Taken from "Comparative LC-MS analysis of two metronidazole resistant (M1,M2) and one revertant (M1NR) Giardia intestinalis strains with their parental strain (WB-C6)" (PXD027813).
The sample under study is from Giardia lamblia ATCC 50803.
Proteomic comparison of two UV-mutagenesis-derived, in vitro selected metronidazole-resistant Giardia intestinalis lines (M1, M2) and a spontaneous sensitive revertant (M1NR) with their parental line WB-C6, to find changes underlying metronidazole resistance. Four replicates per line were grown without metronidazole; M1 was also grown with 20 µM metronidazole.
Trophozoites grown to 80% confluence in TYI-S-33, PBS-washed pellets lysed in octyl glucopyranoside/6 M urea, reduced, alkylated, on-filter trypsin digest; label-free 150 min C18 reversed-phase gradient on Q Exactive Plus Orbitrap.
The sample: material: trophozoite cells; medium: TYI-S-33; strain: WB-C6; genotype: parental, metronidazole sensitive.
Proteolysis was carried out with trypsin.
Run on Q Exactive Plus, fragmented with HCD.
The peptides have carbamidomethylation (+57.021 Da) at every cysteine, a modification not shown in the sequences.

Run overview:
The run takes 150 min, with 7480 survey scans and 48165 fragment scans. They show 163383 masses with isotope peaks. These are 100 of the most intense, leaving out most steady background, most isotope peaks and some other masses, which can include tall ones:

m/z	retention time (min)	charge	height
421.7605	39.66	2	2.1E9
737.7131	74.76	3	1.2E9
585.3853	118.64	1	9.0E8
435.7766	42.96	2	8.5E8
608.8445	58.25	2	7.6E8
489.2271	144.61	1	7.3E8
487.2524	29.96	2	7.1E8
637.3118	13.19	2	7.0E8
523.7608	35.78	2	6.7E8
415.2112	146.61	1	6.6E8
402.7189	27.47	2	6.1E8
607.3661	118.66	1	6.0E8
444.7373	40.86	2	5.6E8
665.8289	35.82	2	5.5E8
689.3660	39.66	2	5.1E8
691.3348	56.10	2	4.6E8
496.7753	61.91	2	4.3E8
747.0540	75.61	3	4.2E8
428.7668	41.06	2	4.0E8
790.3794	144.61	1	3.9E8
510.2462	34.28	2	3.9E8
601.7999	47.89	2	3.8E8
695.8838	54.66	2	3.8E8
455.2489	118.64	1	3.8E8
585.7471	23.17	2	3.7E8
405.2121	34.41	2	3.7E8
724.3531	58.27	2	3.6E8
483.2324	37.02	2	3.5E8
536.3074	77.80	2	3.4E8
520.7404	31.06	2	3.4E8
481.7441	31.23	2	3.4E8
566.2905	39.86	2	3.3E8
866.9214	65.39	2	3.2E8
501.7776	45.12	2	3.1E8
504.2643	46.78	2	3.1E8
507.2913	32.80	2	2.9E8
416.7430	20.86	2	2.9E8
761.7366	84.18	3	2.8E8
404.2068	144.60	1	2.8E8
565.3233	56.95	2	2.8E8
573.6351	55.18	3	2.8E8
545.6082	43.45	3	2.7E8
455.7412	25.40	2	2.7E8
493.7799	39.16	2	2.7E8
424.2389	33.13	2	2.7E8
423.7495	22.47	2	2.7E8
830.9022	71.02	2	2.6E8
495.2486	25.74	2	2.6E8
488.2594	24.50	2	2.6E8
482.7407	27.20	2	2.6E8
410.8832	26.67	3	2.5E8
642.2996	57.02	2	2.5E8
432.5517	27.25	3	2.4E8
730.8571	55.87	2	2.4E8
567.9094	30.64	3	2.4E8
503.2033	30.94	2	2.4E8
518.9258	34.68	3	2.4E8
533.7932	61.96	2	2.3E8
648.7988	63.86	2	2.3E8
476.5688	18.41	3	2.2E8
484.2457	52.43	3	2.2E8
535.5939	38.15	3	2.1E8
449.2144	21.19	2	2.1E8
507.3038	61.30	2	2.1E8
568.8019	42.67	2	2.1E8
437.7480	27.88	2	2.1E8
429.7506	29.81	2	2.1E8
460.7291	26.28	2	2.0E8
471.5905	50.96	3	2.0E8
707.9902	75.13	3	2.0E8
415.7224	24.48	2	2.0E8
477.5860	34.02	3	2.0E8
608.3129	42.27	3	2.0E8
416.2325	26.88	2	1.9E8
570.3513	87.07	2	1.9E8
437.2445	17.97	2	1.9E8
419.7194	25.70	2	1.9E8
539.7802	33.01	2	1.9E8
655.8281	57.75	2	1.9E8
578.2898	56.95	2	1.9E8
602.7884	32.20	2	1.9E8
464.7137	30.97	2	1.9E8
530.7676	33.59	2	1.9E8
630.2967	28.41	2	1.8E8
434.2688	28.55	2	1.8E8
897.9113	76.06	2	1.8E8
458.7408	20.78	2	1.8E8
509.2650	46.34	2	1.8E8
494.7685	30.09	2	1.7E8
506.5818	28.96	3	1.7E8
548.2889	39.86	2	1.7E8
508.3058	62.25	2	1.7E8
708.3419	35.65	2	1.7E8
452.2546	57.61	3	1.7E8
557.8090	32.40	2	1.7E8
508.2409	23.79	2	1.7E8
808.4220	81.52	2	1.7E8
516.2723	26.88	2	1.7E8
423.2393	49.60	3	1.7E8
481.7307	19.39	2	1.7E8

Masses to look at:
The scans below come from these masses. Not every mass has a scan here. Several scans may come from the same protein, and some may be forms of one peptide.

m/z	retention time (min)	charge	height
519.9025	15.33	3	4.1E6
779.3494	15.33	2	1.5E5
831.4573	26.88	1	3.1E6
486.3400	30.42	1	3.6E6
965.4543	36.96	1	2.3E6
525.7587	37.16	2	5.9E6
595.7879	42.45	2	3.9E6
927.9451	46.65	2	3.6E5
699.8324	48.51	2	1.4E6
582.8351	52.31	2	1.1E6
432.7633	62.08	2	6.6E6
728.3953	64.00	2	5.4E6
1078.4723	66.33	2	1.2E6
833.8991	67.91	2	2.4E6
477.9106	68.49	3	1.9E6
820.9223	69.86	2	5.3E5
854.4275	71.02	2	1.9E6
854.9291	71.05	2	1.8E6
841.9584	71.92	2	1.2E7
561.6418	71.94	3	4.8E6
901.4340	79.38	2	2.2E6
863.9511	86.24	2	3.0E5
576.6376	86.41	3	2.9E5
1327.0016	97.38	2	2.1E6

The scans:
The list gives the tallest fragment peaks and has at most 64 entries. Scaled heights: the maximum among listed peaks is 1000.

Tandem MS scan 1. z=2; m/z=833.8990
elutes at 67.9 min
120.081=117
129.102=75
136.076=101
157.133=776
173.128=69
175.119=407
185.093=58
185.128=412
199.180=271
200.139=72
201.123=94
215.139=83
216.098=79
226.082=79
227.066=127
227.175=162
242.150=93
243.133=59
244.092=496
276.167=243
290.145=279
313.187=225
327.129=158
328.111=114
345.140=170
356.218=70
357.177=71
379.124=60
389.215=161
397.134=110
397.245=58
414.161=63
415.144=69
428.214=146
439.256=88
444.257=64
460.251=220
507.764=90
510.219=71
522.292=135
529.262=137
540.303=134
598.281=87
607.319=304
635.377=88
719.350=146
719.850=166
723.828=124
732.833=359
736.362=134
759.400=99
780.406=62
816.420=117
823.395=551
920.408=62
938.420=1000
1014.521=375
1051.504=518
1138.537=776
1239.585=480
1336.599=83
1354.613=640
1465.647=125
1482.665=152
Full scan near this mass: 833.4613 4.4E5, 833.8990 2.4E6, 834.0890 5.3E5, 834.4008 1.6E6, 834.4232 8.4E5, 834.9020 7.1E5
Assignment: AIQDTSIDSEFAVDR
Conf.: moderate
Alternative assignments: ALQDTSIDSEFAVDR (very low)
The sequence fits with Ile and with Leu.
Source protein: Serine carboxypeptidase (GL50803_0010843, A8B7A3)
What each peak is (top candidate):
120.081=117 "imm F"
129.102=75 "?"
136.076=101 "?"
157.133=776 "a2"
173.128=69 "int SI-CO"
175.119=407 "y1"
185.093=58 "?"
185.128=412 "b2"
199.180=271 "?"
200.139=72 "?"
201.123=94 "int SI"
215.139=83 "?"
216.098=79 "int QD-CO"
226.082=79 "?"
227.066=127 "?"
227.175=162 "?"
242.150=93 "int IQ"
243.133=59 "?"
244.092=496 "int QD"
276.167=243 "?"
290.145=279 "y2"
313.187=225 "b3"
327.129=158 "int QDT-H2O"
328.111=114 "?"
345.140=170 "int QDT"
356.218=70 "?"
357.177=71 "int IQD"
379.124=60 "?"
389.215=161 "y3"
397.134=110 "?"
397.245=58 "?"
414.161=63 "?"
415.144=69 "?"
428.214=146 "b4"
439.256=88 "?"
444.257=64 "?"
460.251=220 "y4"
507.764=90 "?"
510.219=71 "?"
522.292=135 "?"
529.262=137 "b5"
540.303=134 "?"
598.281=87 "b6-H2O"
607.319=304 "y5"
635.377=88 "?"
719.350=146 "?"
719.850=166 "?"
723.828=124 "?"
732.833=359 "y13-H2O 2+"
736.362=134 "y6"
759.400=99 "?"
780.406=62 "?"
816.420=117 "?"
823.395=551 "y7"
920.408=62 "y8-H2O"
938.420=1000 "y8"
1014.521=375 "?"
1051.504=518 "y9"
1138.537=776 "y10"
1239.585=480 "y11"
1336.599=83 "y12-H2O"
1354.613=640 "y12"
1465.647=125 "y13-NH3"
1482.665=152 "y13"

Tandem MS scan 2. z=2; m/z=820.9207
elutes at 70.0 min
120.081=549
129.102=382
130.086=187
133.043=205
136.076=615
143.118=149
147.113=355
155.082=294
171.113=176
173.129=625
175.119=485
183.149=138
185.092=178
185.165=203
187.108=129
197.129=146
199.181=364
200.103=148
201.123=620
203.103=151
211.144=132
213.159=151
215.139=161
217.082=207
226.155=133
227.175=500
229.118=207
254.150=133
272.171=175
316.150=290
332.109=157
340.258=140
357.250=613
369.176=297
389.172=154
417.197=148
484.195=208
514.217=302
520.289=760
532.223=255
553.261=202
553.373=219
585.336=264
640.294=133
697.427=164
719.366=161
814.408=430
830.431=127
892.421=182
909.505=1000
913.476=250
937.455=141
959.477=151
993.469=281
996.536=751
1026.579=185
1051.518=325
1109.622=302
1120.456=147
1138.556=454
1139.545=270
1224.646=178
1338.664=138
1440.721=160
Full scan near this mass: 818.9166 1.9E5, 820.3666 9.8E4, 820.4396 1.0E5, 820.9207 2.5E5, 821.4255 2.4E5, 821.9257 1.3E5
Assignment: SLDTDLSPDGSPVPLK
Conf.: very high
Source protein: Serine carboxypeptidase (GL50803_0010843, A8B7A3)
What each peak is:
120.081=549 "?"
129.102=382 "y1-H2O"
130.086=187 "y1-NH3"
133.043=205 "?"
136.076=615 "?"
143.118=149 "?"
147.113=355 "y1"
155.082=294 "?"
171.113=176 "?"
173.129=625 "a2"
175.119=485 "?"
183.149=138 "?"
185.092=178 "?"
185.165=203 "?"
187.108=129 "?"
197.129=146 "?"
199.181=364 "?"
200.103=148 "?"
201.123=620 "b2"
203.103=151 "?"
211.144=132 "?"
213.159=151 "?"
215.139=161 "?"
217.082=207 "?"
226.155=133 "?"
227.175=500 "?"
229.118=207 "?"
254.150=133 "?"
272.171=175 "?"
316.150=290 "b3"
332.109=157 "int DTD"
340.258=140 "?"
357.250=613 "y3"
369.176=297 "?"
389.172=154 "?"
417.197=148 "b4"
484.195=208 "?"
514.217=302 "b5-H2O"
520.289=760 "?"
532.223=255 "b5"
553.261=202 "int PDGSPV"
553.373=219 "y5"
585.336=264 "?"
640.294=133 "?"
697.427=164 "y7"
719.366=161 "?"
814.408=430 "?"
830.431=127 "?"
892.421=182 "?"
909.505=1000 "y9"
913.476=250 "?"
937.455=141 "?"
959.477=151 "?"
993.469=281 "?"
996.536=751 "y10"
1026.579=185 "?"
1051.518=325 "?"
1109.622=302 "y11"
1120.456=147 "?"
1138.556=454 "?"
1139.545=270 "?"
1224.646=178 "y12"
1338.664=138 "?"
1440.721=160 "y14"

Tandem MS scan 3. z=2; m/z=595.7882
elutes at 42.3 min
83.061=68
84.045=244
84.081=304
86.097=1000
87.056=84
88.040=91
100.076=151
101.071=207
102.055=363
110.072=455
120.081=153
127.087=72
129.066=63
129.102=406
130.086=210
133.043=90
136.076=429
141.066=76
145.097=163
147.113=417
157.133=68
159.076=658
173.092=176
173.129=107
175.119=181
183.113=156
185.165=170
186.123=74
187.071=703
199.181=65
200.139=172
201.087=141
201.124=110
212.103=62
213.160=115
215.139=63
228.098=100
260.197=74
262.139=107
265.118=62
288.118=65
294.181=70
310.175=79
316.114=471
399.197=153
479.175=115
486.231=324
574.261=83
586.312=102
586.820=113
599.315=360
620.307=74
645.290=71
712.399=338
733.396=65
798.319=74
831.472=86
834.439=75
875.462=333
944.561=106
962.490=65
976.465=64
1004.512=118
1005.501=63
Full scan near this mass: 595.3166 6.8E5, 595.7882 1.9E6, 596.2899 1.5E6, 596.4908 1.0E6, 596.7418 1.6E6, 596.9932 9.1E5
Assignment: DAEYLLSHDK
Conf.: very high
Source protein: Serine carboxypeptidase (GL50803_0010843, A8B7A3)
What each peak is:
83.061=68 "?"
84.045=244 "imm E-H2O"
84.081=304 "imm K-NH3"
86.097=1000 "imm L/I"
87.056=84 "?"
88.040=91 "a1"
100.076=151 "?"
101.071=207 "?"
102.055=363 "imm E"
110.072=455 "imm H"
120.081=153 "?"
127.087=72 "?"
129.066=63 "?"
129.102=406 "y1-H2O"
130.086=210 "y1-NH3"
133.043=90 "?"
136.076=429 "imm Y"
141.066=76 "?"
145.097=163 "?"
147.113=417 "y1"
157.133=68 "?"
159.076=658 "a2"
173.092=176 "int AE-CO"
173.129=107 "int LS-CO"
175.119=181 "?"
183.113=156 "int LS-H2O"
185.165=170 "?"
186.123=74 "?"
187.071=703 "b2"
199.181=65 "?"
200.139=172 "?"
201.087=141 "int AE"
201.124=110 "int LS"
212.103=62 "?"
213.160=115 "?"
215.139=63 "?"
228.098=100 "?"
260.197=74 "?"
262.139=107 "y2"
265.118=62 "?"
288.118=65 "a3"
294.181=70 "?"
310.175=79 "?"
316.114=471 "b3"
399.197=153 "y3"
479.175=115 "b4"
486.231=324 "y4"
574.261=83 "?"
586.312=102 "?"
586.820=113 "?"
599.315=360 "y5"
620.307=74 "?"
645.290=71 "?"
712.399=338 "y6"
733.396=65 "?"
798.319=74 "?"
831.472=86 "?"
834.439=75 "?"
875.462=333 "y7"
944.561=106 "?"
962.490=65 "?"
976.465=64 "?"
1004.512=118 "y8"
1005.501=63 "?"

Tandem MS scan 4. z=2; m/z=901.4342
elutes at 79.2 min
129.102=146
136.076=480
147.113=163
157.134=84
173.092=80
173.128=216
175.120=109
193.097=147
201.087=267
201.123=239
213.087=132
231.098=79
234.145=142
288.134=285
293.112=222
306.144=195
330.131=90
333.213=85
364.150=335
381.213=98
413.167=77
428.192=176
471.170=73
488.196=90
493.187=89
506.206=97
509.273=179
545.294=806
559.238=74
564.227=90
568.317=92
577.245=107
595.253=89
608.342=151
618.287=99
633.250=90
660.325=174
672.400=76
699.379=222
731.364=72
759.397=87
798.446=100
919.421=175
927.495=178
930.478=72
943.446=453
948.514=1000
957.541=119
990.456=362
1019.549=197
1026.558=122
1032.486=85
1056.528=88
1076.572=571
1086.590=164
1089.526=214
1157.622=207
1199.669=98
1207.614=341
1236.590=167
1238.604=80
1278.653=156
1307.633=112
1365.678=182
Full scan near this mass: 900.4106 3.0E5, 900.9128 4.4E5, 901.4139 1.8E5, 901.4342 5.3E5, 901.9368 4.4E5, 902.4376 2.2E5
Assignment: ASFMSAMGAPSGVVQYAK
Conf.: very high
Source protein: Serine carboxypeptidase (GL50803_0010843, A8B7A3)
What each peak is:
129.102=146 "y1-H2O"
136.076=480 "imm Y"
147.113=163 "y1"
157.134=84 "?"
173.092=80 "?"
173.128=216 "?"
175.120=109 "?"
193.097=147 "?"
201.087=267 "?"
201.123=239 "y2-NH3"
213.087=132 "?"
231.098=79 "?"
234.145=142 "?"
288.134=285 "b3-H2O"
293.112=222 "?"
306.144=195 "b3"
330.131=90 "?"
333.213=85 "?"
364.150=335 "?"
381.213=98 "y3"
413.167=77 "?"
428.192=176 "?"
471.170=73 "?"
488.196=90 "?"
493.187=89 "?"
506.206=97 "b5-H2O"
509.273=179 "y4"
545.294=806 "?"
559.238=74 "?"
564.227=90 "?"
568.317=92 "?"
577.245=107 "b6-H2O"
595.253=89 "b6"
608.342=151 "y5"
618.287=99 "?"
633.250=90 "?"
660.325=174 "?"
672.400=76 "?"
699.379=222 "?"
731.364=72 "?"
759.397=87 "?"
798.446=100 "?"
919.421=175 "?"
927.495=178 "?"
930.478=72 "?"
943.446=453 "?"
948.514=1000 "y9"
957.541=119 "?"
990.456=362 "?"
1019.549=197 "y10"
1026.558=122 "?"
1032.486=85 "?"
1056.528=88 "?"
1076.572=571 "y11"
1086.590=164 "?"
1089.526=214 "?"
1157.622=207 "?"
1199.669=98 "?"
1207.614=341 "y12"
1236.590=167 "?"
1238.604=80 "?"
1278.653=156 "y13"
1307.633=112 "?"
1365.678=182 "y14"

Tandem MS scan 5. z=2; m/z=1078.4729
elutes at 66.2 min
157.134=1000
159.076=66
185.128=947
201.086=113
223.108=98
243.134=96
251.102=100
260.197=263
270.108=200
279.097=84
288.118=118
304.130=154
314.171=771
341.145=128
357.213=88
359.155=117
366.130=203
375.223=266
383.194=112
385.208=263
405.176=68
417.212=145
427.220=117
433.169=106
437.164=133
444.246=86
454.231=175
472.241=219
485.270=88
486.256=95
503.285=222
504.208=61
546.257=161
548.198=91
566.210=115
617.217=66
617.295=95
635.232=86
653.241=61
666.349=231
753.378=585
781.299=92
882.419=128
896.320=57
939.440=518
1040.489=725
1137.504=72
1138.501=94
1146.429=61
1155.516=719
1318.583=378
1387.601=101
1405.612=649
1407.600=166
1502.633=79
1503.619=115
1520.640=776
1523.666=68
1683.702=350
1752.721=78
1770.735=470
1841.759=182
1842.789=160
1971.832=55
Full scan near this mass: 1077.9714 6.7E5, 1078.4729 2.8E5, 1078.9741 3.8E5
Assignment: AIEASYDSYDTGESYQDLK as its M+1 isotope
Conf.: very high
Source protein: Serine carboxypeptidase (GL50803_0010843, A8B7A3)
What each peak is:
157.134=1000 "a2"
159.076=66 "int AS"
185.128=947 "b2"
201.086=113 "int EA"
223.108=98 "int SY-CO"
243.134=96 "int IE"
251.102=100 "int SY"
260.197=263 "y2"
270.108=200 "int EAS-H2O"
279.097=84 "int YD"
288.118=118 "int EAS"
304.130=154 "?"
314.171=771 "b3"
341.145=128 "?"
357.213=88 "y3-H2O"
359.155=117 "?"
366.130=203 "int SYD"
375.223=266 "y3"
383.194=112 "?"
385.208=263 "b4"
405.176=68 "?"
417.212=145 "?"
427.220=117 "?"
433.169=106 "?"
437.164=133 "int ASYD"
444.246=86 "a5"
454.231=175 "b5-H2O"
472.241=219 "b5"
485.270=88 "y4-H2O"
486.256=95 "y4-NH3"
503.285=222 "y4"
504.208=61 "?"
546.257=161 "?"
548.198=91 "?"
566.210=115 "?"
617.217=66 "?"
617.295=95 "b6-H2O"
635.232=86 "?"
653.241=61 "?"
666.349=231 "y5"
753.378=585 "y6"
781.299=92 "?"
882.419=128 "y7"
896.320=57 "?"
939.440=518 "y8"
1040.489=725 "y9"
1137.504=72 "y10-H2O"
1138.501=94 "y10-H2O M+1"
1146.429=61 "?"
1155.516=719 "y10"
1318.583=378 "y11"
1387.601=101 "y12-H2O"
1405.612=649 "y12"
1407.600=166 "?"
1502.633=79 "y13-H2O"
1503.619=115 "y13-NH3"
1520.640=776 "y13"
1523.666=68 "?"
1683.702=350 "y14"
1752.721=78 "y15-H2O"
1770.735=470 "y15"
1841.759=182 "y16"
1842.789=160 "?"
1971.832=55 "?"

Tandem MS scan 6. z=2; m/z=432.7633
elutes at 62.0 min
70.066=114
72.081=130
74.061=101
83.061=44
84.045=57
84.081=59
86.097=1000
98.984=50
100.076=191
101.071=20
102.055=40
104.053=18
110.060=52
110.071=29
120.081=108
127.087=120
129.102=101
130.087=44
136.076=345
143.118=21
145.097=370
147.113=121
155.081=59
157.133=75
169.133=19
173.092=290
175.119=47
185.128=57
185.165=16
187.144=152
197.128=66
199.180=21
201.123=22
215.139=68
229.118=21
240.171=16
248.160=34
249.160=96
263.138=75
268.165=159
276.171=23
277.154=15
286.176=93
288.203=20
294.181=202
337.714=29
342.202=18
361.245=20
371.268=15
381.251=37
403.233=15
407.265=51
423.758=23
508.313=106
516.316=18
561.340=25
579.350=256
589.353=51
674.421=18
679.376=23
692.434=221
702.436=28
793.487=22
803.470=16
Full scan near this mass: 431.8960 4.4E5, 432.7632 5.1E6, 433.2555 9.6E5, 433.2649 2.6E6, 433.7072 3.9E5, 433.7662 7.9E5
Assignment: ATLATIFK
Conf.: very high
Source protein: Serine carboxypeptidase (GL50803_0010843, A8B7A3)
What each peak is:
70.066=114 "?"
72.081=130 "?"
74.061=101 "imm T"
83.061=44 "?"
84.045=57 "?"
84.081=59 "imm K-NH3"
86.097=1000 "imm L/I"
98.984=50 "?"
100.076=191 "?"
101.071=20 "?"
102.055=40 "?"
104.053=18 "?"
110.060=52 "?"
110.071=29 "?"
120.081=108 "imm F"
127.087=120 "?"
129.102=101 "y1-H2O"
130.087=44 "y1-NH3"
136.076=345 "?"
143.118=21 "?"
145.097=370 "a2"
147.113=121 "y1"
155.081=59 "b2-H2O"
157.133=75 "int LA-CO"
169.133=19 "?"
173.092=290 "b2"
175.119=47 "?"
185.128=57 "int LA"
185.165=16 "?"
187.144=152 "int TL-CO"
197.128=66 "int TL-H2O"
199.180=21 "?"
201.123=22 "?"
215.139=68 "int TL"
229.118=21 "?"
240.171=16 "?"
248.160=34 "?"
249.160=96 "?"
263.138=75 "?"
268.165=159 "b3-H2O"
276.171=23 "y2-H2O"
277.154=15 "y2-NH3"
286.176=93 "b3"
288.203=20 "?"
294.181=202 "y2"
337.714=29 "y6-H2O 2+"
342.202=18 "?"
361.245=20 "?"
371.268=15 "?"
381.251=37 "?"
403.233=15 "?"
407.265=51 "y3"
423.758=23 "p-H2O 2+"
508.313=106 "y4"
516.316=18 "?"
561.340=25 "y5-H2O"
579.350=256 "y5"
589.353=51 "?"
674.421=18 "y6-H2O"
679.376=23 "?"
692.434=221 "y6"
702.436=28 "?"
793.487=22 "y7"
803.470=16 "?"

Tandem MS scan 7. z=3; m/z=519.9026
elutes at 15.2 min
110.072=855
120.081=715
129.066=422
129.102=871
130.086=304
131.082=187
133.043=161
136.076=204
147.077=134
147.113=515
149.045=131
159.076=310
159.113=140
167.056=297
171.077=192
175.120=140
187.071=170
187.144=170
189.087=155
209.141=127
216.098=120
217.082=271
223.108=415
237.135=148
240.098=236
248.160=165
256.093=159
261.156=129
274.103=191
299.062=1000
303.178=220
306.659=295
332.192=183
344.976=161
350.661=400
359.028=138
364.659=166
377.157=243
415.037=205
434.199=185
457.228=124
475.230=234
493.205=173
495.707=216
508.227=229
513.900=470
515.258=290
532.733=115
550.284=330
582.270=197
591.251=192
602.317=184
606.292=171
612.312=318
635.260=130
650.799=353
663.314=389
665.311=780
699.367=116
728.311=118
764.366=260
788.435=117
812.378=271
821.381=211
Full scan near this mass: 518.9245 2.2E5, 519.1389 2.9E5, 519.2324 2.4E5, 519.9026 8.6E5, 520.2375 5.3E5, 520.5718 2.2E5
Assignment: EQHVDHFDSTNTK
Conf.: very high
Source protein: Serine carboxypeptidase (GL50803_0010843, A8B7A3)
What each peak is:
110.072=855 "imm H"
120.081=715 "imm F"
129.066=422 "?"
129.102=871 "y1-H2O"
130.086=304 "y1-NH3"
131.082=187 "?"
133.043=161 "?"
136.076=204 "?"
147.077=134 "?"
147.113=515 "y1"
149.045=131 "?"
159.076=310 "?"
159.113=140 "?"
167.056=297 "?"
171.077=192 "?"
175.120=140 "?"
187.071=170 "?"
187.144=170 "?"
189.087=155 "?"
209.141=127 "?"
216.098=120 "?"
217.082=271 "?"
223.108=415 "?"
237.135=148 "?"
240.098=236 "b2-H2O"
248.160=165 "y2"
256.093=159 "?"
261.156=129 "?"
274.103=191 "?"
299.062=1000 "?"
303.178=220 "?"
306.659=295 "?"
332.192=183 "?"
344.976=161 "?"
350.661=400 "?"
359.028=138 "?"
364.659=166 "b6-H2O 2+"
377.157=243 "b3-H2O"
415.037=205 "?"
434.199=185 "y11 3+"
457.228=124 "?"
475.230=234 "?"
493.205=173 "?"
495.707=216 "b8-H2O 2+"
508.227=229 "?"
513.900=470 "p-H2O 3+"
515.258=290 "?"
532.733=115 "y9 2+"
550.284=330 "y5"
582.270=197 "y10 2+"
591.251=192 "b5-H2O"
602.317=184 "?"
606.292=171 "?"
612.312=318 "?"
635.260=130 "?"
650.799=353 "y11 2+"
663.314=389 "?"
665.311=780 "y6"
699.367=116 "?"
728.311=118 "b6-H2O"
764.366=260 "?"
788.435=117 "?"
812.378=271 "y7"
821.381=211 "?"

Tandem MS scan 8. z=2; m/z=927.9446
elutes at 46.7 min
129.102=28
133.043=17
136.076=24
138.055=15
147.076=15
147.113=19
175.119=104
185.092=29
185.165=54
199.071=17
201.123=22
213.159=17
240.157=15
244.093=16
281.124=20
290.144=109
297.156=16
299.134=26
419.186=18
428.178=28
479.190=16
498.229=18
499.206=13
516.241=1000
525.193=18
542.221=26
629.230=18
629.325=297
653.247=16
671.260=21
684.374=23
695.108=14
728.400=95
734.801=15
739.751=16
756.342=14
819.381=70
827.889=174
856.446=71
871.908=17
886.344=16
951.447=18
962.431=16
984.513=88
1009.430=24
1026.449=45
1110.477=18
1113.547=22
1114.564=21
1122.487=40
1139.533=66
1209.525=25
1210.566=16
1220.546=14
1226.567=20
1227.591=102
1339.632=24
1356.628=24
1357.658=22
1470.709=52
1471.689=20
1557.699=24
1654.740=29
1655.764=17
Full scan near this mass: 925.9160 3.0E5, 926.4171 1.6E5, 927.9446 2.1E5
Assignment: LSPSNENEQQVLPEDR
Conf.: very high
Source protein: RING-type zinc-finger domain-containing protein (GL50803_0034160, A8BYH8)
What each peak is:
129.102=28 "?"
133.043=17 "?"
136.076=24 "?"
138.055=15 "?"
147.076=15 "?"
147.113=19 "?"
175.119=104 "y1"
185.092=29 "int SP"
185.165=54 "int VL-CO"
199.071=17 "?"
201.123=22 "b2"
213.159=17 "int VL"
240.157=15 "?"
244.093=16 "int NE"
281.124=20 "int PSN-H2O"
290.144=109 "y2"
297.156=16 "?"
299.134=26 "int PSN"
419.186=18 "y3"
428.178=28 "int PSNE"
479.190=16 "?"
498.229=18 "y4-H2O"
499.206=13 "y4-NH3"
516.241=1000 "y4"
525.193=18 "?"
542.221=26 "int PSNEN"
629.230=18 "?"
629.325=297 "y5"
653.247=16 "?"
671.260=21 "int PSNENE"
684.374=23 "?"
695.108=14 "?"
728.400=95 "y6"
734.801=15 "?"
739.751=16 "?"
756.342=14 "?"
819.381=70 "y14-NH3 2+"
827.889=174 "y14 2+"
856.446=71 "y7"
871.908=17 "?"
886.344=16 "?"
951.447=18 "?"
962.431=16 "?"
984.513=88 "y8"
1009.430=24 "?"
1026.449=45 "?"
1110.477=18 "b10-NH3"
1113.547=22 "y9"
1114.564=21 "?"
1122.487=40 "?"
1139.533=66 "?"
1209.525=25 "b11-NH3"
1210.566=16 "y10-NH3"
1220.546=14 "?"
1226.567=20 "b11"
1227.591=102 "y10"
1339.632=24 "b12"
1356.628=24 "y11"
1357.658=22 "?"
1470.709=52 "y12"
1471.689=20 "?"
1557.699=24 "y13"
1654.740=29 "y14"
1655.764=17 "?"

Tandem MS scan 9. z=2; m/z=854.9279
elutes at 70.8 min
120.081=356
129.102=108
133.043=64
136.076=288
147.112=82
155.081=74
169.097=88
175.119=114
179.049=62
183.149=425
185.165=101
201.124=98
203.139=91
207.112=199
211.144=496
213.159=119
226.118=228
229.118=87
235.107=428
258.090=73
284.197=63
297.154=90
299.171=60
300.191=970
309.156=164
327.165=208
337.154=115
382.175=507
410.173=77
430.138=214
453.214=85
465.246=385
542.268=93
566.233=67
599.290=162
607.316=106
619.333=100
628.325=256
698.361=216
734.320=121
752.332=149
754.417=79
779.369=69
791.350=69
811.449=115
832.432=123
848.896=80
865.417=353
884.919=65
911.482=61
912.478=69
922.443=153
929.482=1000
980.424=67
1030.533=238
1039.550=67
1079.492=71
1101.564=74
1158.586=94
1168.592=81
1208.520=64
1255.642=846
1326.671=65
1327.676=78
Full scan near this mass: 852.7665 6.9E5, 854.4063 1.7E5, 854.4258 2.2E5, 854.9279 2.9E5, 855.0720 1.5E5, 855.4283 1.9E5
Assignment: AYFAPGATPPGAPSFTR as its M+1 isotope
Conf.: very high
Source protein: Serine carboxypeptidase (GL50803_0010843, A8B7A3)
What each peak is:
120.081=356 "imm F"
129.102=108 "?"
133.043=64 "?"
136.076=288 "imm Y"
147.112=82 "?"
155.081=74 "int PG"
169.097=88 "int AP"
175.119=114 "y1"
179.049=62 "?"
183.149=425 "?"
185.165=101 "?"
201.124=98 "?"
203.139=91 "?"
207.112=199 "a2"
211.144=496 "?"
213.159=119 "?"
226.118=228 "int APG"
229.118=87 "?"
235.107=428 "b2"
258.090=73 "?"
284.197=63 "?"
297.154=90 "int APGA"
299.171=60 "?"
300.191=970 "?"
309.156=164 "?"
327.165=208 "int PGAT"
337.154=115 "?"
382.175=507 "b3"
410.173=77 "?"
430.138=214 "?"
453.214=85 "b4"
465.246=385 "y9 2+"
542.268=93 "?"
566.233=67 "?"
599.290=162 "?"
607.316=106 "y5"
619.333=100 "?"
628.325=256 "y13 2+"
698.361=216 "?"
734.320=121 "?"
752.332=149 "?"
754.417=79 "?"
779.369=69 "b8"
791.350=69 "?"
811.449=115 "?"
832.432=123 "y8"
848.896=80 "?"
865.417=353 "?"
884.919=65 "?"
911.482=61 "y9-H2O"
912.478=69 "y9-H2O M+1"
922.443=153 "?"
929.482=1000 "y9"
980.424=67 "?"
1030.533=238 "y10"
1039.550=67 "?"
1079.492=71 "?"
1101.564=74 "y11"
1158.586=94 "y12"
1168.592=81 "?"
1208.520=64 "?"
1255.642=846 "y13"
1326.671=65 "y14"
1327.676=78 "y14 M+1"

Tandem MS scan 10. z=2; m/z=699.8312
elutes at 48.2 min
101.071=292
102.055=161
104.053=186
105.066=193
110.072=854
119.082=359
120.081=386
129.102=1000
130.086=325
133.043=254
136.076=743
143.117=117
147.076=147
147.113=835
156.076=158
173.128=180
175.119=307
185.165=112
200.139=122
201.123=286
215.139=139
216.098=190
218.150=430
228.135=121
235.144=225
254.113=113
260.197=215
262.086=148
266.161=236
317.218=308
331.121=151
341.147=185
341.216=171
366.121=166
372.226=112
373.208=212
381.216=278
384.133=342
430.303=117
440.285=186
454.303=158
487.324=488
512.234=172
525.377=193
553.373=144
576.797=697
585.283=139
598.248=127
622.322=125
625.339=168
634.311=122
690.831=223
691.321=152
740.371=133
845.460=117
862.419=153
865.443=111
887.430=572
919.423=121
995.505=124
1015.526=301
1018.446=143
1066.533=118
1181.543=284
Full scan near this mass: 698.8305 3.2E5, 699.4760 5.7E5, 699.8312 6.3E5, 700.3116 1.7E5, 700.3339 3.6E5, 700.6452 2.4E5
Assignment: MDHKFDLMYAK
Conf.: very high
Source protein: Tubulin alpha chain (GL50803_00103676, A8BPC0)
What each peak is:
101.071=292 "?"
102.055=161 "?"
104.053=186 "imm M"
105.066=193 "?"
110.072=854 "imm H"
119.082=359 "?"
120.081=386 "imm F"
129.102=1000 "y1-H2O"
130.086=325 "y1-NH3"
133.043=254 "?"
136.076=743 "imm Y"
143.117=117 "?"
147.076=147 "?"
147.113=835 "y1"
156.076=158 "?"
173.128=180 "?"
175.119=307 "?"
185.165=112 "?"
200.139=122 "y2-H2O"
201.123=286 "y2-NH3"
215.139=139 "?"
216.098=190 "?"
218.150=430 "y2"
228.135=121 "?"
235.144=225 "?"
254.113=113 "?"
260.197=215 "?"
262.086=148 "?"
266.161=236 "int HK"
317.218=308 "?"
331.121=151 "?"
341.147=185 "?"
341.216=171 "?"
366.121=166 "b3-H2O"
372.226=112 "?"
373.208=212 "?"
381.216=278 "y3"
384.133=342 "b3"
430.303=117 "?"
440.285=186 "?"
454.303=158 "?"
487.324=488 "?"
512.234=172 "b4"
525.377=193 "?"
553.373=144 "?"
576.797=697 "y9 2+"
585.283=139 "?"
598.248=127 "?"
622.322=125 "?"
625.339=168 "y5"
634.311=122 "y10 2+"
690.831=223 "p-H2O 2+"
691.321=152 "p-NH3 2+"
740.371=133 "y6"
845.460=117 "?"
862.419=153 "?"
865.443=111 "?"
887.430=572 "y7"
919.423=121 "?"
995.505=124 "?"
1015.526=301 "y8"
1018.446=143 "b8"
1066.533=118 "?"
1181.543=284 "?"

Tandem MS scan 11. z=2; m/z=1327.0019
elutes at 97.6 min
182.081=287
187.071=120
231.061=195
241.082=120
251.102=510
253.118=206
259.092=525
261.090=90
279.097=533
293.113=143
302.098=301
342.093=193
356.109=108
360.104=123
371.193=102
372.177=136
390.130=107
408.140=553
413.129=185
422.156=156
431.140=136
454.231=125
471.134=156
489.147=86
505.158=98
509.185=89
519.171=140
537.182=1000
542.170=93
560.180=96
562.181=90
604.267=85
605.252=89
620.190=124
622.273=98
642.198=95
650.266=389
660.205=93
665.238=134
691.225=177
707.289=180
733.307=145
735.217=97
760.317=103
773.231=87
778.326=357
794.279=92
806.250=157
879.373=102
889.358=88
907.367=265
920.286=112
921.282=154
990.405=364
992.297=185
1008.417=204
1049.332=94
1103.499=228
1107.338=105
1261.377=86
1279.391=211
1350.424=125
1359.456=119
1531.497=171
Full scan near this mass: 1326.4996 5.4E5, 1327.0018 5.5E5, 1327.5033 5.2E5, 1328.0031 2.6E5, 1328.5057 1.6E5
Assignment: DYEEIGAETLGDGEGEDMEEDDAY as its M+1 isotope
Conf.: very high
Source protein: Tubulin alpha chain (GL50803_00103676, A8BPC0)
What each peak is:
182.081=287 "y1"
187.071=120 "int GE"
231.061=195 "int DD"
241.082=120 "int EE-H2O"
251.102=510 "a2"
253.118=206 "y2"
259.092=525 "int EE"
261.090=90 "b2-H2O"
279.097=533 "b2"
293.113=143 "int YE"
302.098=301 "int DGE"
342.093=193 "int EDD-H2O"
356.109=108 "?"
360.104=123 "int EDD"
371.193=102 "int EIGA"
372.177=136 "int EEI"
390.130=107 "b3-H2O"
408.140=553 "b3"
413.129=185 "?"
422.156=156 "int YEE"
431.140=136 "int EGED"
454.231=125 "?"
471.134=156 "?"
489.147=86 "int EEDD"
505.158=98 "int EDME"
509.185=89 "a4"
519.171=140 "b4-H2O"
537.182=1000 "b4"
542.170=93 "?"
560.180=96 "?"
562.181=90 "?"
604.267=85 "?"
605.252=89 "?"
620.190=124 "?"
622.273=98 "a5"
642.198=95 "?"
650.266=389 "b5"
660.205=93 "?"
665.238=134 "?"
691.225=177 "?"
707.289=180 "b6"
733.307=145 "?"
735.217=97 "?"
760.317=103 "b7-H2O"
773.231=87 "?"
778.326=357 "b7"
794.279=92 "?"
806.250=157 "?"
879.373=102 "a8"
889.358=88 "b8-H2O"
907.367=265 "b8"
920.286=112 "?"
921.282=154 "?"
990.405=364 "b9-H2O"
992.297=185 "?"
1008.417=204 "b9"
1049.332=94 "?"
1103.499=228 "b10-H2O"
1107.338=105 "?"
1261.377=86 "?"
1279.391=211 "?"
1350.424=125 "?"
1359.456=119 "y12"
1531.497=171 "y14"

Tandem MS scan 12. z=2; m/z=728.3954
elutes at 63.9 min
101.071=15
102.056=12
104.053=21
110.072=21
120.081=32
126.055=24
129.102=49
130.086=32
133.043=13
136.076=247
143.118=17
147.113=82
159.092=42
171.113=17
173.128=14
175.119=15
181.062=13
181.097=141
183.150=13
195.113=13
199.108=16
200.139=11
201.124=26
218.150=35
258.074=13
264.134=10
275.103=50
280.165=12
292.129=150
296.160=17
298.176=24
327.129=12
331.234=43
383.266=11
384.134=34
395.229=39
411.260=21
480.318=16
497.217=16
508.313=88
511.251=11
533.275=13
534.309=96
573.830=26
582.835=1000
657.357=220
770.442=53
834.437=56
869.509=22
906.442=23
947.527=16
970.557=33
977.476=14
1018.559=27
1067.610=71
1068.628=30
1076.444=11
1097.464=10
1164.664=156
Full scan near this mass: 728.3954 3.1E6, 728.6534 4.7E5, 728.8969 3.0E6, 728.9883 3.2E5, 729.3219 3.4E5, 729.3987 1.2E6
Assignment: YQPPTVIPGGDLAK
Conf.: very high
Source protein: Tubulin alpha chain (GL50803_00103676, A8BPC0)
What each peak is:
101.071=15 "imm Q"
102.056=12 "?"
104.053=21 "?"
110.072=21 "?"
120.081=32 "?"
126.055=24 "?"
129.102=49 "y1-H2O"
130.086=32 "y1-NH3"
133.043=13 "?"
136.076=247 "imm Y"
143.118=17 "?"
147.113=82 "y1"
159.092=42 "?"
171.113=17 "int PT-CO"
173.128=14 "?"
175.119=15 "?"
181.062=13 "?"
181.097=141 "int PT-H2O"
183.150=13 "?"
195.113=13 "int PP"
199.108=16 "int PT"
200.139=11 "y2-H2O"
201.124=26 "y2-NH3"
218.150=35 "y2"
258.074=13 "?"
264.134=10 "a2"
275.103=50 "b2-NH3"
280.165=12 "int PTV-H2O"
292.129=150 "b2"
296.160=17 "int PPT"
298.176=24 "int PTV"
327.129=12 "int PGGD"
331.234=43 "y3"
383.266=11 "?"
384.134=34 "?"
395.229=39 "int PPTV"
411.260=21 "int PTVI"
480.318=16 "?"
497.217=16 "?"
508.313=88 "int PPTVI"
511.251=11 "int PGGDLA"
533.275=13 "?"
534.309=96 "y11 2+"
573.830=26 "y12-H2O 2+"
582.835=1000 "y12 2+"
657.357=220 "y7"
770.442=53 "y8"
834.437=56 "?"
869.509=22 "y9"
906.442=23 "?"
947.527=16 "?"
970.557=33 "y10"
977.476=14 "?"
1018.559=27 "?"
1067.610=71 "y11"
1068.628=30 "?"
1076.444=11 "?"
1097.464=10 "?"
1164.664=156 "y12"

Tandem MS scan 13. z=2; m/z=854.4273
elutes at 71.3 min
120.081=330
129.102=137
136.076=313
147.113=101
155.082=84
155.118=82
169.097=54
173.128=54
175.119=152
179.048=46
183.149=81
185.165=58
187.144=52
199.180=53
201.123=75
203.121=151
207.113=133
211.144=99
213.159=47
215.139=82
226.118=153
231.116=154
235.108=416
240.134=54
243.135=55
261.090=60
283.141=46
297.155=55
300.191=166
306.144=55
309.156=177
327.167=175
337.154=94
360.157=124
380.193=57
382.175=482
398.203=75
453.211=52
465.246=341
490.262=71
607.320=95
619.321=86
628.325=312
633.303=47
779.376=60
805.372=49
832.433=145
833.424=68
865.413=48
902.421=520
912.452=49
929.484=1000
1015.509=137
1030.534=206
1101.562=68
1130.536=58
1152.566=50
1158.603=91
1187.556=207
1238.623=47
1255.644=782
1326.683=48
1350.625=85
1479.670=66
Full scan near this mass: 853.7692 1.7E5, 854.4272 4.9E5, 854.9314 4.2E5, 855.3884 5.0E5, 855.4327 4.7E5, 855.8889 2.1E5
Assignment: AYFAPGATPPGAPSFTR
Conf.: very high
Source protein: Serine carboxypeptidase (GL50803_0010843, A8B7A3)
What each peak is:
120.081=330 "imm F"
129.102=137 "?"
136.076=313 "imm Y"
147.113=101 "?"
155.082=84 "int PG"
155.118=82 "?"
169.097=54 "int AP"
173.128=54 "?"
175.119=152 "y1"
179.048=46 "?"
183.149=81 "?"
185.165=58 "?"
187.144=52 "?"
199.180=53 "?"
201.123=75 "?"
203.121=151 "?"
207.113=133 "a2"
211.144=99 "?"
213.159=47 "?"
215.139=82 "?"
226.118=153 "int APG"
231.116=154 "?"
235.108=416 "b2"
240.134=54 "?"
243.135=55 "?"
261.090=60 "?"
283.141=46 "?"
297.155=55 "int APGA"
300.191=166 "?"
306.144=55 "?"
309.156=177 "?"
327.167=175 "int PGAT"
337.154=94 "?"
360.157=124 "?"
380.193=57 "?"
382.175=482 "b3"
398.203=75 "?"
453.211=52 "b4"
465.246=341 "y9 2+"
490.262=71 "?"
607.320=95 "y5"
619.321=86 "y13-H2O 2+"
628.325=312 "y13 2+"
633.303=47 "?"
779.376=60 "b8"
805.372=49 "?"
832.433=145 "y8"
833.424=68 "?"
865.413=48 "?"
902.421=520 "?"
912.452=49 "y9-NH3"
929.484=1000 "y9"
1015.509=137 "?"
1030.534=206 "y10"
1101.562=68 "y11"
1130.536=58 "?"
1152.566=50 "?"
1158.603=91 "y12"
1187.556=207 "?"
1238.623=47 "y13-NH3"
1255.644=782 "y13"
1326.683=48 "y14"
1350.625=85 "?"
1479.670=66 "?"

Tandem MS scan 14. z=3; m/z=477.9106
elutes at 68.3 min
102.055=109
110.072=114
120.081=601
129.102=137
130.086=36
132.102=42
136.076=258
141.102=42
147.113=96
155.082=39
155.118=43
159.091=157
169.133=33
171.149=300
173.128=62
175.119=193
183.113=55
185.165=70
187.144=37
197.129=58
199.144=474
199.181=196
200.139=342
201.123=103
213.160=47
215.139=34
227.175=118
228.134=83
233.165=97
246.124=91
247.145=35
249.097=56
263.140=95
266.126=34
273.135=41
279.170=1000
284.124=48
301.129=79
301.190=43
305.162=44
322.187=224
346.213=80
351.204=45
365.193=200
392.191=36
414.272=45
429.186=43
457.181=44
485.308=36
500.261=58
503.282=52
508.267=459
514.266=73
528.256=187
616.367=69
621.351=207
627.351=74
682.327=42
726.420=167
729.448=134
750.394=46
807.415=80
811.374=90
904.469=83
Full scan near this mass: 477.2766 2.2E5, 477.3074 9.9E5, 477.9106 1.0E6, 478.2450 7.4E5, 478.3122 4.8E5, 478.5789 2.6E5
Assignment: VQHYPGELWFR
Conf.: very high
Source protein: Serine carboxypeptidase (GL50803_0010843, A8B7A3)
What each peak is:
102.055=109 "imm E"
110.072=114 "imm H"
120.081=601 "imm F"
129.102=137 "?"
130.086=36 "?"
132.102=42 "?"
136.076=258 "imm Y"
141.102=42 "?"
147.113=96 "?"
155.082=39 "int PG"
155.118=43 "?"
159.091=157 "imm W"
169.133=33 "?"
171.149=300 "?"
173.128=62 "?"
175.119=193 "y1"
183.113=55 "?"
185.165=70 "?"
187.144=37 "?"
197.129=58 "?"
199.144=474 "?"
199.181=196 "?"
200.139=342 "a2"
201.123=103 "?"
213.160=47 "?"
215.139=34 "?"
227.175=118 "?"
228.134=83 "b2"
233.165=97 "?"
246.124=91 "y3-NH3 2+"
247.145=35 "?"
249.097=56 "?"
263.140=95 "?"
266.126=34 "int QH"
273.135=41 "int HY-CO"
279.170=1000 "?"
284.124=48 "int PGE"
301.129=79 "int HY"
301.190=43 "?"
305.162=44 "y2-NH3"
322.187=224 "y2"
346.213=80 "?"
351.204=45 "?"
365.193=200 "b3"
392.191=36 "?"
414.272=45 "?"
429.186=43 "int QHY"
457.181=44 "?"
485.308=36 "?"
500.261=58 "a4"
503.282=52 "?"
508.267=459 "y3"
514.266=73 "?"
528.256=187 "b4"
616.367=69 "?"
621.351=207 "y4"
627.351=74 "?"
682.327=42 "b6"
726.420=167 "?"
729.448=134 "?"
750.394=46 "y5"
807.415=80 "y6"
811.374=90 "b7"
904.469=83 "y7"
Looks chimeric with: NIVLYGFK [z=2] - y1 147.113, y3 351.204, y4 514.266, y5 627.351, y6 726.420

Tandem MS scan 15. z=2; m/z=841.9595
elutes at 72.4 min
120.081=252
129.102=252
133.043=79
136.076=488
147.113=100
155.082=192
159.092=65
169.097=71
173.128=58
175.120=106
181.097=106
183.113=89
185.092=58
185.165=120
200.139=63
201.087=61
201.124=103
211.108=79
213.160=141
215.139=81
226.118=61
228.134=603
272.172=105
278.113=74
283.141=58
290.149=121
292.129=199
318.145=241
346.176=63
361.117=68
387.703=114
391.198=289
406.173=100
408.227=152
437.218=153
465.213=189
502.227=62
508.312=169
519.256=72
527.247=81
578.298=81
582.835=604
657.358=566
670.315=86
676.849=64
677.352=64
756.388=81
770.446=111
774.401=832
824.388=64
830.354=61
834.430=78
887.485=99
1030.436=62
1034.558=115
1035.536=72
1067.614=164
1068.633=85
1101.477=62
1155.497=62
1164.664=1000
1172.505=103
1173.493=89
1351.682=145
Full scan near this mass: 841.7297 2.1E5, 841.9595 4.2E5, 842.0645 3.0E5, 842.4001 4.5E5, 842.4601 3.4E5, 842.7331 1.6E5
Against scan 12, this peptide measures about 227.13 Da heavier. The peaks in common include scan 12's y1, y7, y8, y11, y12 and y12 2+. Moved by the same mass: that scan's b2 to 519.256 (b4 here).
Assignment: INYQPPTVIPGGDLAK
Conf.: high
Source protein: Tubulin alpha chain (GL50803_00103676, A8BPC0)
What each peak is:
120.081=252 "?"
129.102=252 "y1-H2O"
133.043=79 "?"
136.076=488 "imm Y"
147.113=100 "y1"
155.082=192 "int PG"
159.092=65 "?"
169.097=71 "?"
173.128=58 "?"
175.120=106 "?"
181.097=106 "?"
183.113=89 "?"
185.092=58 "?"
185.165=120 "int VI-CO"
200.139=63 "a2"
201.087=61 "?"
201.124=103 "y2-NH3"
211.108=79 "b2-NH3"
213.160=141 "int VI"
215.139=81 "?"
226.118=61 "int QP"
228.134=603 "b2"
272.172=105 "?"
278.113=74 "int NY"
283.141=58 "?"
290.149=121 "?"
292.129=199 "int YQ"
318.145=241 "?"
346.176=63 "?"
361.117=68 "?"
387.703=114 "?"
391.198=289 "b3"
406.173=100 "int NYQ"
408.227=152 "?"
437.218=153 "?"
465.213=189 "?"
502.227=62 "b4-NH3"
508.312=169 "int PPTVI"
519.256=72 "b4"
527.247=81 "?"
578.298=81 "?"
582.835=604 "y12 2+"
657.358=566 "y7"
670.315=86 "?"
676.849=64 "?"
677.352=64 "?"
756.388=81 "?"
770.446=111 "y8"
774.401=832 "?"
824.388=64 "?"
830.354=61 "?"
834.430=78 "?"
887.485=99 "?"
1030.436=62 "?"
1034.558=115 "?"
1035.536=72 "?"
1067.614=164 "y11"
1068.633=85 "?"
1101.477=62 "?"
1155.497=62 "?"
1164.664=1000 "y12"
1172.505=103 "?"
1173.493=89 "?"
1351.682=145 "?"

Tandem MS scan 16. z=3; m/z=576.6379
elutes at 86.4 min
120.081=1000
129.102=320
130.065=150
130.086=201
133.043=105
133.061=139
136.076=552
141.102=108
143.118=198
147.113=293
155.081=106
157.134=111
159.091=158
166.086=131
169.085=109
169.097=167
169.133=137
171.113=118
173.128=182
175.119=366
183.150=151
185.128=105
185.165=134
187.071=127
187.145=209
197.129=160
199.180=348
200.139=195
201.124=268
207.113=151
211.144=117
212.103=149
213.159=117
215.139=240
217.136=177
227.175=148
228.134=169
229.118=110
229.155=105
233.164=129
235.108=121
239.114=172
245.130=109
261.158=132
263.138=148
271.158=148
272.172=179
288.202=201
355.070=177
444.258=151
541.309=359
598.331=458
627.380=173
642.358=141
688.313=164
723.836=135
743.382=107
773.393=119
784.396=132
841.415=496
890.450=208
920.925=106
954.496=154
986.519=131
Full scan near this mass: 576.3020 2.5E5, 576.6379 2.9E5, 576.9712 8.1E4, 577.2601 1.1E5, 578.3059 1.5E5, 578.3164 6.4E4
Assignment: AGGPVFLMIGGEGPATPR as its M+1 isotope
Conf.: very high
Source protein: Serine carboxypeptidase (GL50803_0010843, A8B7A3)
What each peak is:
120.081=1000 "imm F"
129.102=320 "?"
130.065=150 "?"
130.086=201 "?"
133.043=105 "?"
133.061=139 "?"
136.076=552 "?"
141.102=108 "?"
143.118=198 "?"
147.113=293 "?"
155.081=106 "?"
157.134=111 "?"
159.091=158 "?"
166.086=131 "?"
169.085=109 "?"
169.097=167 "?"
169.133=137 "?"
171.113=118 "?"
173.128=182 "?"
175.119=366 "y1"
183.150=151 "?"
185.128=105 "?"
185.165=134 "?"
187.071=127 "?"
187.145=209 "?"
197.129=160 "?"
199.180=348 "?"
200.139=195 "?"
201.124=268 "?"
207.113=151 "?"
211.144=117 "?"
212.103=149 "int GGP"
213.159=117 "?"
215.139=240 "?"
217.136=177 "?"
227.175=148 "?"
228.134=169 "int IGG"
229.118=110 "?"
229.155=105 "?"
233.164=129 "?"
235.108=121 "?"
239.114=172 "?"
245.130=109 "?"
261.158=132 "?"
263.138=148 "?"
271.158=148 "y5 2+"
272.172=179 "y2"
288.202=201 "?"
355.070=177 "?"
444.258=151 "y4"
541.309=359 "y5"
598.331=458 "y6"
627.380=173 "?"
642.358=141 "b7"
688.313=164 "?"
723.836=135 "?"
743.382=107 "?"
773.393=119 "b8"
784.396=132 "y8"
841.415=496 "y9"
890.450=208 "?"
920.925=106 "?"
954.496=154 "y10"
986.519=131 "?"

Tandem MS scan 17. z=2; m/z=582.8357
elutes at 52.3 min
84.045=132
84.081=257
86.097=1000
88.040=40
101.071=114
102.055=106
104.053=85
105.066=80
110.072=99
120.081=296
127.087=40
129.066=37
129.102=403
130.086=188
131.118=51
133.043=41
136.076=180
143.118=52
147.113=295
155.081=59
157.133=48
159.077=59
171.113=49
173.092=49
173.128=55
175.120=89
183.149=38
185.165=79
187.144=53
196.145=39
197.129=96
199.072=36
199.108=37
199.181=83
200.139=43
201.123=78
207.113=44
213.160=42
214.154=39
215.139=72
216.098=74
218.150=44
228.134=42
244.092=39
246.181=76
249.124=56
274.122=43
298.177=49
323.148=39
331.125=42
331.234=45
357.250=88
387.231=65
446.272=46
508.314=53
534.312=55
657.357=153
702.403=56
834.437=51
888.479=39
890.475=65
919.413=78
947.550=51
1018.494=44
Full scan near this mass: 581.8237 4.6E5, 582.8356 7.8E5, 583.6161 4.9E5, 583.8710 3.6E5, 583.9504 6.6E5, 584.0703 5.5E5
Relative to scan 12, this peptide measures about 291.12 Da lighter. Shared peaks include scan 12's y1, y2, y3, y7 and y11 2+.
Assignment: PPTVIPGGDLAK
Conf.: moderate
Source protein: Tubulin alpha chain (GL50803_00103676, A8BPC0), if the peptide is right
What each peak is:
84.045=132 "?"
84.081=257 "imm K-NH3"
86.097=1000 "imm L/I"
88.040=40 "imm D"
101.071=114 "?"
102.055=106 "?"
104.053=85 "?"
105.066=80 "?"
110.072=99 "?"
120.081=296 "?"
127.087=40 "?"
129.066=37 "?"
129.102=403 "y1-H2O"
130.086=188 "y1-NH3"
131.118=51 "?"
133.043=41 "?"
136.076=180 "?"
143.118=52 "?"
147.113=295 "y1"
155.081=59 "?"
157.133=48 "?"
159.077=59 "?"
171.113=49 "?"
173.092=49 "?"
173.128=55 "?"
175.120=89 "?"
183.149=38 "?"
185.165=79 "?"
187.144=53 "?"
196.145=39 "?"
197.129=96 "?"
199.072=36 "?"
199.108=37 "?"
199.181=83 "?"
200.139=43 "y2-H2O"
201.123=78 "y2-NH3"
207.113=44 "?"
213.160=42 "?"
214.154=39 "?"
215.139=72 "?"
216.098=74 "?"
218.150=44 "y2"
228.134=42 "?"
244.092=39 "?"
246.181=76 "?"
249.124=56 "?"
274.122=43 "?"
298.177=49 "int PTV"
323.148=39 "?"
331.125=42 "?"
331.234=45 "y3"
357.250=88 "?"
387.231=65 "?"
446.272=46 "?"
508.314=53 "b5"
534.312=55 "y11 2+"
657.357=153 "y7"
702.403=56 "?"
834.437=51 "b9"
888.479=39 "?"
890.475=65 "?"
919.413=78 "?"
947.550=51 "?"
1018.494=44 "?"

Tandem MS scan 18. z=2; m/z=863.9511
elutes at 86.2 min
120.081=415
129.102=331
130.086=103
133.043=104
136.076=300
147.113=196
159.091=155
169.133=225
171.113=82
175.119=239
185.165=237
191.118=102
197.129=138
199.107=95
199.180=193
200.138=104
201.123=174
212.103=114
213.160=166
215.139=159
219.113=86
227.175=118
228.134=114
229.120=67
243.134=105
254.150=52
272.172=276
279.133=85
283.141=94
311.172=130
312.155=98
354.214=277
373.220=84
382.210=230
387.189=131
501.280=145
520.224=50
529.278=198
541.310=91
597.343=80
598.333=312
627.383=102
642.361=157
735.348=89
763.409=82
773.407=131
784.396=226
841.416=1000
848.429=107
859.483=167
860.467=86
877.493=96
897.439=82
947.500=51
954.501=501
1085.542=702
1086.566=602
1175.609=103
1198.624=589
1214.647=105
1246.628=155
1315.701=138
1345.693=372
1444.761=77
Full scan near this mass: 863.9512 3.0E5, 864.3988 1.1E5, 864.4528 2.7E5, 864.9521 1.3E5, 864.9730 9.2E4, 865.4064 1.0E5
Assignment: AGGPVFLMIGGEGPATPR
Conf.: very high
Source protein: Serine carboxypeptidase (GL50803_0010843, A8B7A3)
What each peak is:
120.081=415 "imm F"
129.102=331 "?"
130.086=103 "?"
133.043=104 "?"
136.076=300 "?"
147.113=196 "?"
159.091=155 "?"
169.133=225 "int PV-CO"
171.113=82 "int IG"
175.119=239 "y1"
185.165=237 "?"
191.118=102 "?"
197.129=138 "int PV"
199.107=95 "int TP"
199.180=193 "?"
200.138=104 "?"
201.123=174 "?"
212.103=114 "int GGP"
213.160=166 "?"
215.139=159 "?"
219.113=86 "?"
227.175=118 "?"
228.134=114 "int IGG"
229.120=67 "?"
243.134=105 "?"
254.150=52 "int GPV"
272.172=276 "y2"
279.133=85 "?"
283.141=94 "b4"
311.172=130 "int GGPV"
312.155=98 "?"
354.214=277 "a5"
373.220=84 "y3"
382.210=230 "b5"
387.189=131 "?"
501.280=145 "a6"
520.224=50 "?"
529.278=198 "b6"
541.310=91 "y5"
597.343=80 "?"
598.333=312 "y6"
627.383=102 "?"
642.361=157 "b7"
735.348=89 "?"
763.409=82 "?"
773.407=131 "b8"
784.396=226 "y8"
841.416=1000 "y9"
848.429=107 "?"
859.483=167 "?"
860.467=86 "?"
877.493=96 "?"
897.439=82 "?"
947.500=51 "?"
954.501=501 "y10"
1085.542=702 "y11"
1086.566=602 "?"
1175.609=103 "?"
1198.624=589 "y12"
1214.647=105 "?"
1246.628=155 "?"
1315.701=138 "?"
1345.693=372 "y13"
1444.761=77 "y14"

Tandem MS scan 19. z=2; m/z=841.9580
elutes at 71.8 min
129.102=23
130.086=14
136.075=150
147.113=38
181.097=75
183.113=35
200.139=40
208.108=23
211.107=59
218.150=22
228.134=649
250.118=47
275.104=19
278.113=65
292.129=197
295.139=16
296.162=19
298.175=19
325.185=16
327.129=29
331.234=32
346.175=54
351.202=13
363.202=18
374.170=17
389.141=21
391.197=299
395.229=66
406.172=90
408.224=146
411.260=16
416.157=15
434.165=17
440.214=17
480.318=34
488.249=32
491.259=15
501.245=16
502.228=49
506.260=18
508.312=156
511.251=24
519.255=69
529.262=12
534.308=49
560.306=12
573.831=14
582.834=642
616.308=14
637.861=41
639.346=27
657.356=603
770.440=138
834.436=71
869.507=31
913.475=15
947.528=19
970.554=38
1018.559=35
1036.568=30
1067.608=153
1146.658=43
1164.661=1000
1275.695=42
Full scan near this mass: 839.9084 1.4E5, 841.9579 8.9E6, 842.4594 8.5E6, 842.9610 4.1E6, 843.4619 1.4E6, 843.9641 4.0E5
The same precursor as scan 15. Shared peaks include that scan's b3, b4, y1, y7, y8, y11, y12 and y12 2+.
Assignment: INYQPPTVIPGGDLAK
Conf.: very high
Source protein: Tubulin alpha chain (GL50803_00103676, A8BPC0)
What each peak is:
129.102=23 "y1-H2O"
130.086=14 "y1-NH3"
136.075=150 "imm Y"
147.113=38 "y1"
181.097=75 "?"
183.113=35 "?"
200.139=40 "a2"
208.108=23 "?"
211.107=59 "b2-NH3"
218.150=22 "y2"
228.134=649 "b2"
250.118=47 "int NY-CO"
275.104=19 "?"
278.113=65 "int NY"
292.129=197 "int YQ"
295.139=16 "?"
296.162=19 "int PPT"
298.175=19 "int PTV"
325.185=16 "int IPGG"
327.129=29 "int PGGD"
331.234=32 "y3"
346.175=54 "?"
351.202=13 "?"
363.202=18 "a3"
374.170=17 "b3-NH3"
389.141=21 "?"
391.197=299 "b3"
395.229=66 "int PPTV"
406.172=90 "int NYQ"
408.224=146 "?"
411.260=16 "int PTVI"
416.157=15 "?"
434.165=17 "?"
440.214=17 "int PGGDL"
480.318=34 "?"
488.249=32 "?"
491.259=15 "a4"
501.245=16 "b4-H2O"
502.228=49 "b4-NH3"
506.260=18 "?"
508.312=156 "int PPTVI"
511.251=24 "int PGGDLA"
519.255=69 "b4"
529.262=12 "?"
534.308=49 "y11 2+"
560.306=12 "y6"
573.831=14 "y12-H2O 2+"
582.834=642 "y12 2+"
616.308=14 "b5"
637.861=41 "y13-H2O 2+"
639.346=27 "y7-H2O"
657.356=603 "y7"
770.440=138 "y8"
834.436=71 "?"
869.507=31 "y9"
913.475=15 "b8"
947.528=19 "?"
970.554=38 "y10"
1018.559=35 "?"
1036.568=30 "?"
1067.608=153 "y11"
1146.658=43 "y12-H2O"
1164.661=1000 "y12"
1275.695=42 "y13-NH3"

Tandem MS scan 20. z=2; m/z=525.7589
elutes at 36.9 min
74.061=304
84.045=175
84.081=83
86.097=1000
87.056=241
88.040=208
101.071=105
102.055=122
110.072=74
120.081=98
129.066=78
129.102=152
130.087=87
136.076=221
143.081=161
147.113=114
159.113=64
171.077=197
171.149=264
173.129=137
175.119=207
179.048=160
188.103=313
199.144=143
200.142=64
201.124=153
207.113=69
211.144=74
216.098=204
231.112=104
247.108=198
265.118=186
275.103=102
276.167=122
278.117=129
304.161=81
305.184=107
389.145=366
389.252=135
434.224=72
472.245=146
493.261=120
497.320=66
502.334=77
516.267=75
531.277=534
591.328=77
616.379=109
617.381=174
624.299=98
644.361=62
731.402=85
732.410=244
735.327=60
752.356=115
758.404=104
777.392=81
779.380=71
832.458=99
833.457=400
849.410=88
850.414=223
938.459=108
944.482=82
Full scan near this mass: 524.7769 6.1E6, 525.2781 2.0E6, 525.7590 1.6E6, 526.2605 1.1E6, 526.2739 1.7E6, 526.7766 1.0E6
Assignment: EYNLPEGTK
Conf.: very high
Source protein: Serine carboxypeptidase (GL50803_0010843, A8B7A3)
What each peak is:
74.061=304 "imm T"
84.045=175 "imm E-H2O"
84.081=83 "imm K-NH3"
86.097=1000 "imm L/I"
87.056=241 "imm N"
88.040=208 "?"
101.071=105 "?"
102.055=122 "a1"
110.072=74 "?"
120.081=98 "?"
129.066=78 "?"
129.102=152 "y1-H2O"
130.087=87 "y1-NH3"
136.076=221 "imm Y"
143.081=161 "?"
147.113=114 "y1"
159.113=64 "?"
171.077=197 "?"
171.149=264 "?"
173.129=137 "?"
175.119=207 "?"
179.048=160 "?"
188.103=313 "?"
199.144=143 "?"
200.142=64 "?"
201.124=153 "?"
207.113=69 "?"
211.144=74 "?"
216.098=204 "?"
231.112=104 "?"
247.108=198 "?"
265.118=186 "a2"
275.103=102 "b2-H2O"
276.167=122 "?"
278.117=129 "?"
304.161=81 "?"
305.184=107 "y3"
389.145=366 "b3-H2O"
389.252=135 "?"
434.224=72 "y4"
472.245=146 "?"
493.261=120 "?"
497.320=66 "?"
502.334=77 "?"
516.267=75 "?"
531.277=534 "y5"
591.328=77 "?"
616.379=109 "?"
617.381=174 "?"
624.299=98 "?"
644.361=62 "y6"
731.402=85 "?"
732.410=244 "?"
735.327=60 "?"
752.356=115 "?"
758.404=104 "y7"
777.392=81 "?"
779.380=71 "?"
832.458=99 "?"
833.457=400 "?"
849.410=88 "?"
850.414=223 "?"
938.459=108 "?"
944.482=82 "?"
Looks chimeric with: NTTDNLLTR [z=2] - y1 175.119, b2 216.098, y2 276.167, y3 389.252, y4 502.334, y5 616.379, y6 731.402

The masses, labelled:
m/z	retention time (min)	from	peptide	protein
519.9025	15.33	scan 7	EQHVDHFDSTNTK	Serine carboxypeptidase (A8B7A3)
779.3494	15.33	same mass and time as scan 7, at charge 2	EQHVDHFDSTNTK	Serine carboxypeptidase (A8B7A3)
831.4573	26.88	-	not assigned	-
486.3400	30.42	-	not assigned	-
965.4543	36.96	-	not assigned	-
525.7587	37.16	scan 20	EYNLPEGTK	Serine carboxypeptidase (A8B7A3)
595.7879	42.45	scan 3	DAEYLLSHDK	Serine carboxypeptidase (A8B7A3)
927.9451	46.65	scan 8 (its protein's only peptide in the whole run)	LSPSNENEQQVLPEDR	RING-type zinc-finger domain-containing protein (A8BYH8) (rests on one peptide)
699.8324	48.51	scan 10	MDHKFDLMYAK	Tubulin alpha chain (A8BPC0)
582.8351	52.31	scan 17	PPTVIPGGDLAK (uncertain)	Tubulin alpha chain (A8BPC0), if the peptide is right
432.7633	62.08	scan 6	ATLATIFK	Serine carboxypeptidase (A8B7A3)
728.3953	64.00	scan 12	YQPPTVIPGGDLAK	Tubulin alpha chain (A8BPC0)
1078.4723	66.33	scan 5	AIEASYDSYDTGESYQDLK as its M+1 isotope	Serine carboxypeptidase (A8B7A3)
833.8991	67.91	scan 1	AIQDTSIDSEFAVDR (I or L uncertain)	Serine carboxypeptidase (A8B7A3)
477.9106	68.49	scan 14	VQHYPGELWFR	Serine carboxypeptidase (A8B7A3)
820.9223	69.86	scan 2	SLDTDLSPDGSPVPLK	Serine carboxypeptidase (A8B7A3)
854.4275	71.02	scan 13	AYFAPGATPPGAPSFTR	Serine carboxypeptidase (A8B7A3)
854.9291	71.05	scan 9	AYFAPGATPPGAPSFTR as its M+1 isotope	Serine carboxypeptidase (A8B7A3)
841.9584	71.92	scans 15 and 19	INYQPPTVIPGGDLAK	Tubulin alpha chain (A8BPC0)
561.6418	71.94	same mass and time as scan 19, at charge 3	INYQPPTVIPGGDLAK	Tubulin alpha chain (A8BPC0)
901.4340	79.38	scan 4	ASFMSAMGAPSGVVQYAK	Serine carboxypeptidase (A8B7A3)
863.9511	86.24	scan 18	AGGPVFLMIGGEGPATPR	Serine carboxypeptidase (A8B7A3)
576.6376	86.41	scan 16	AGGPVFLMIGGEGPATPR as its M+1 isotope	Serine carboxypeptidase (A8B7A3)
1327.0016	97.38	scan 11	DYEEIGAETLGDGEGEDMEEDDAY as its M+1 isotope	Tubulin alpha chain (A8BPC0)

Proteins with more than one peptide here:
- Scans 1, 2, 3, 4, 5, 6, 7, 9, 13, 14, 16, 18 and 20: 11 peptides of Serine carboxypeptidase (GL50803_0010843, A8B7A3). These scans cover residues 28-43, 50-73, 88-105, 166-174, 243-260, 275-292, 311-329, 356-370 and 408-424 of its 522 residues.
- Scans 10, 11, 12, 15 and 19: 4 peptides of Tubulin alpha chain (GL50803_00103676, A8BPC0). These scans cover residues 355-370, 391-401 and 431-454 of its 454 residues. Scan 17 may belong here too.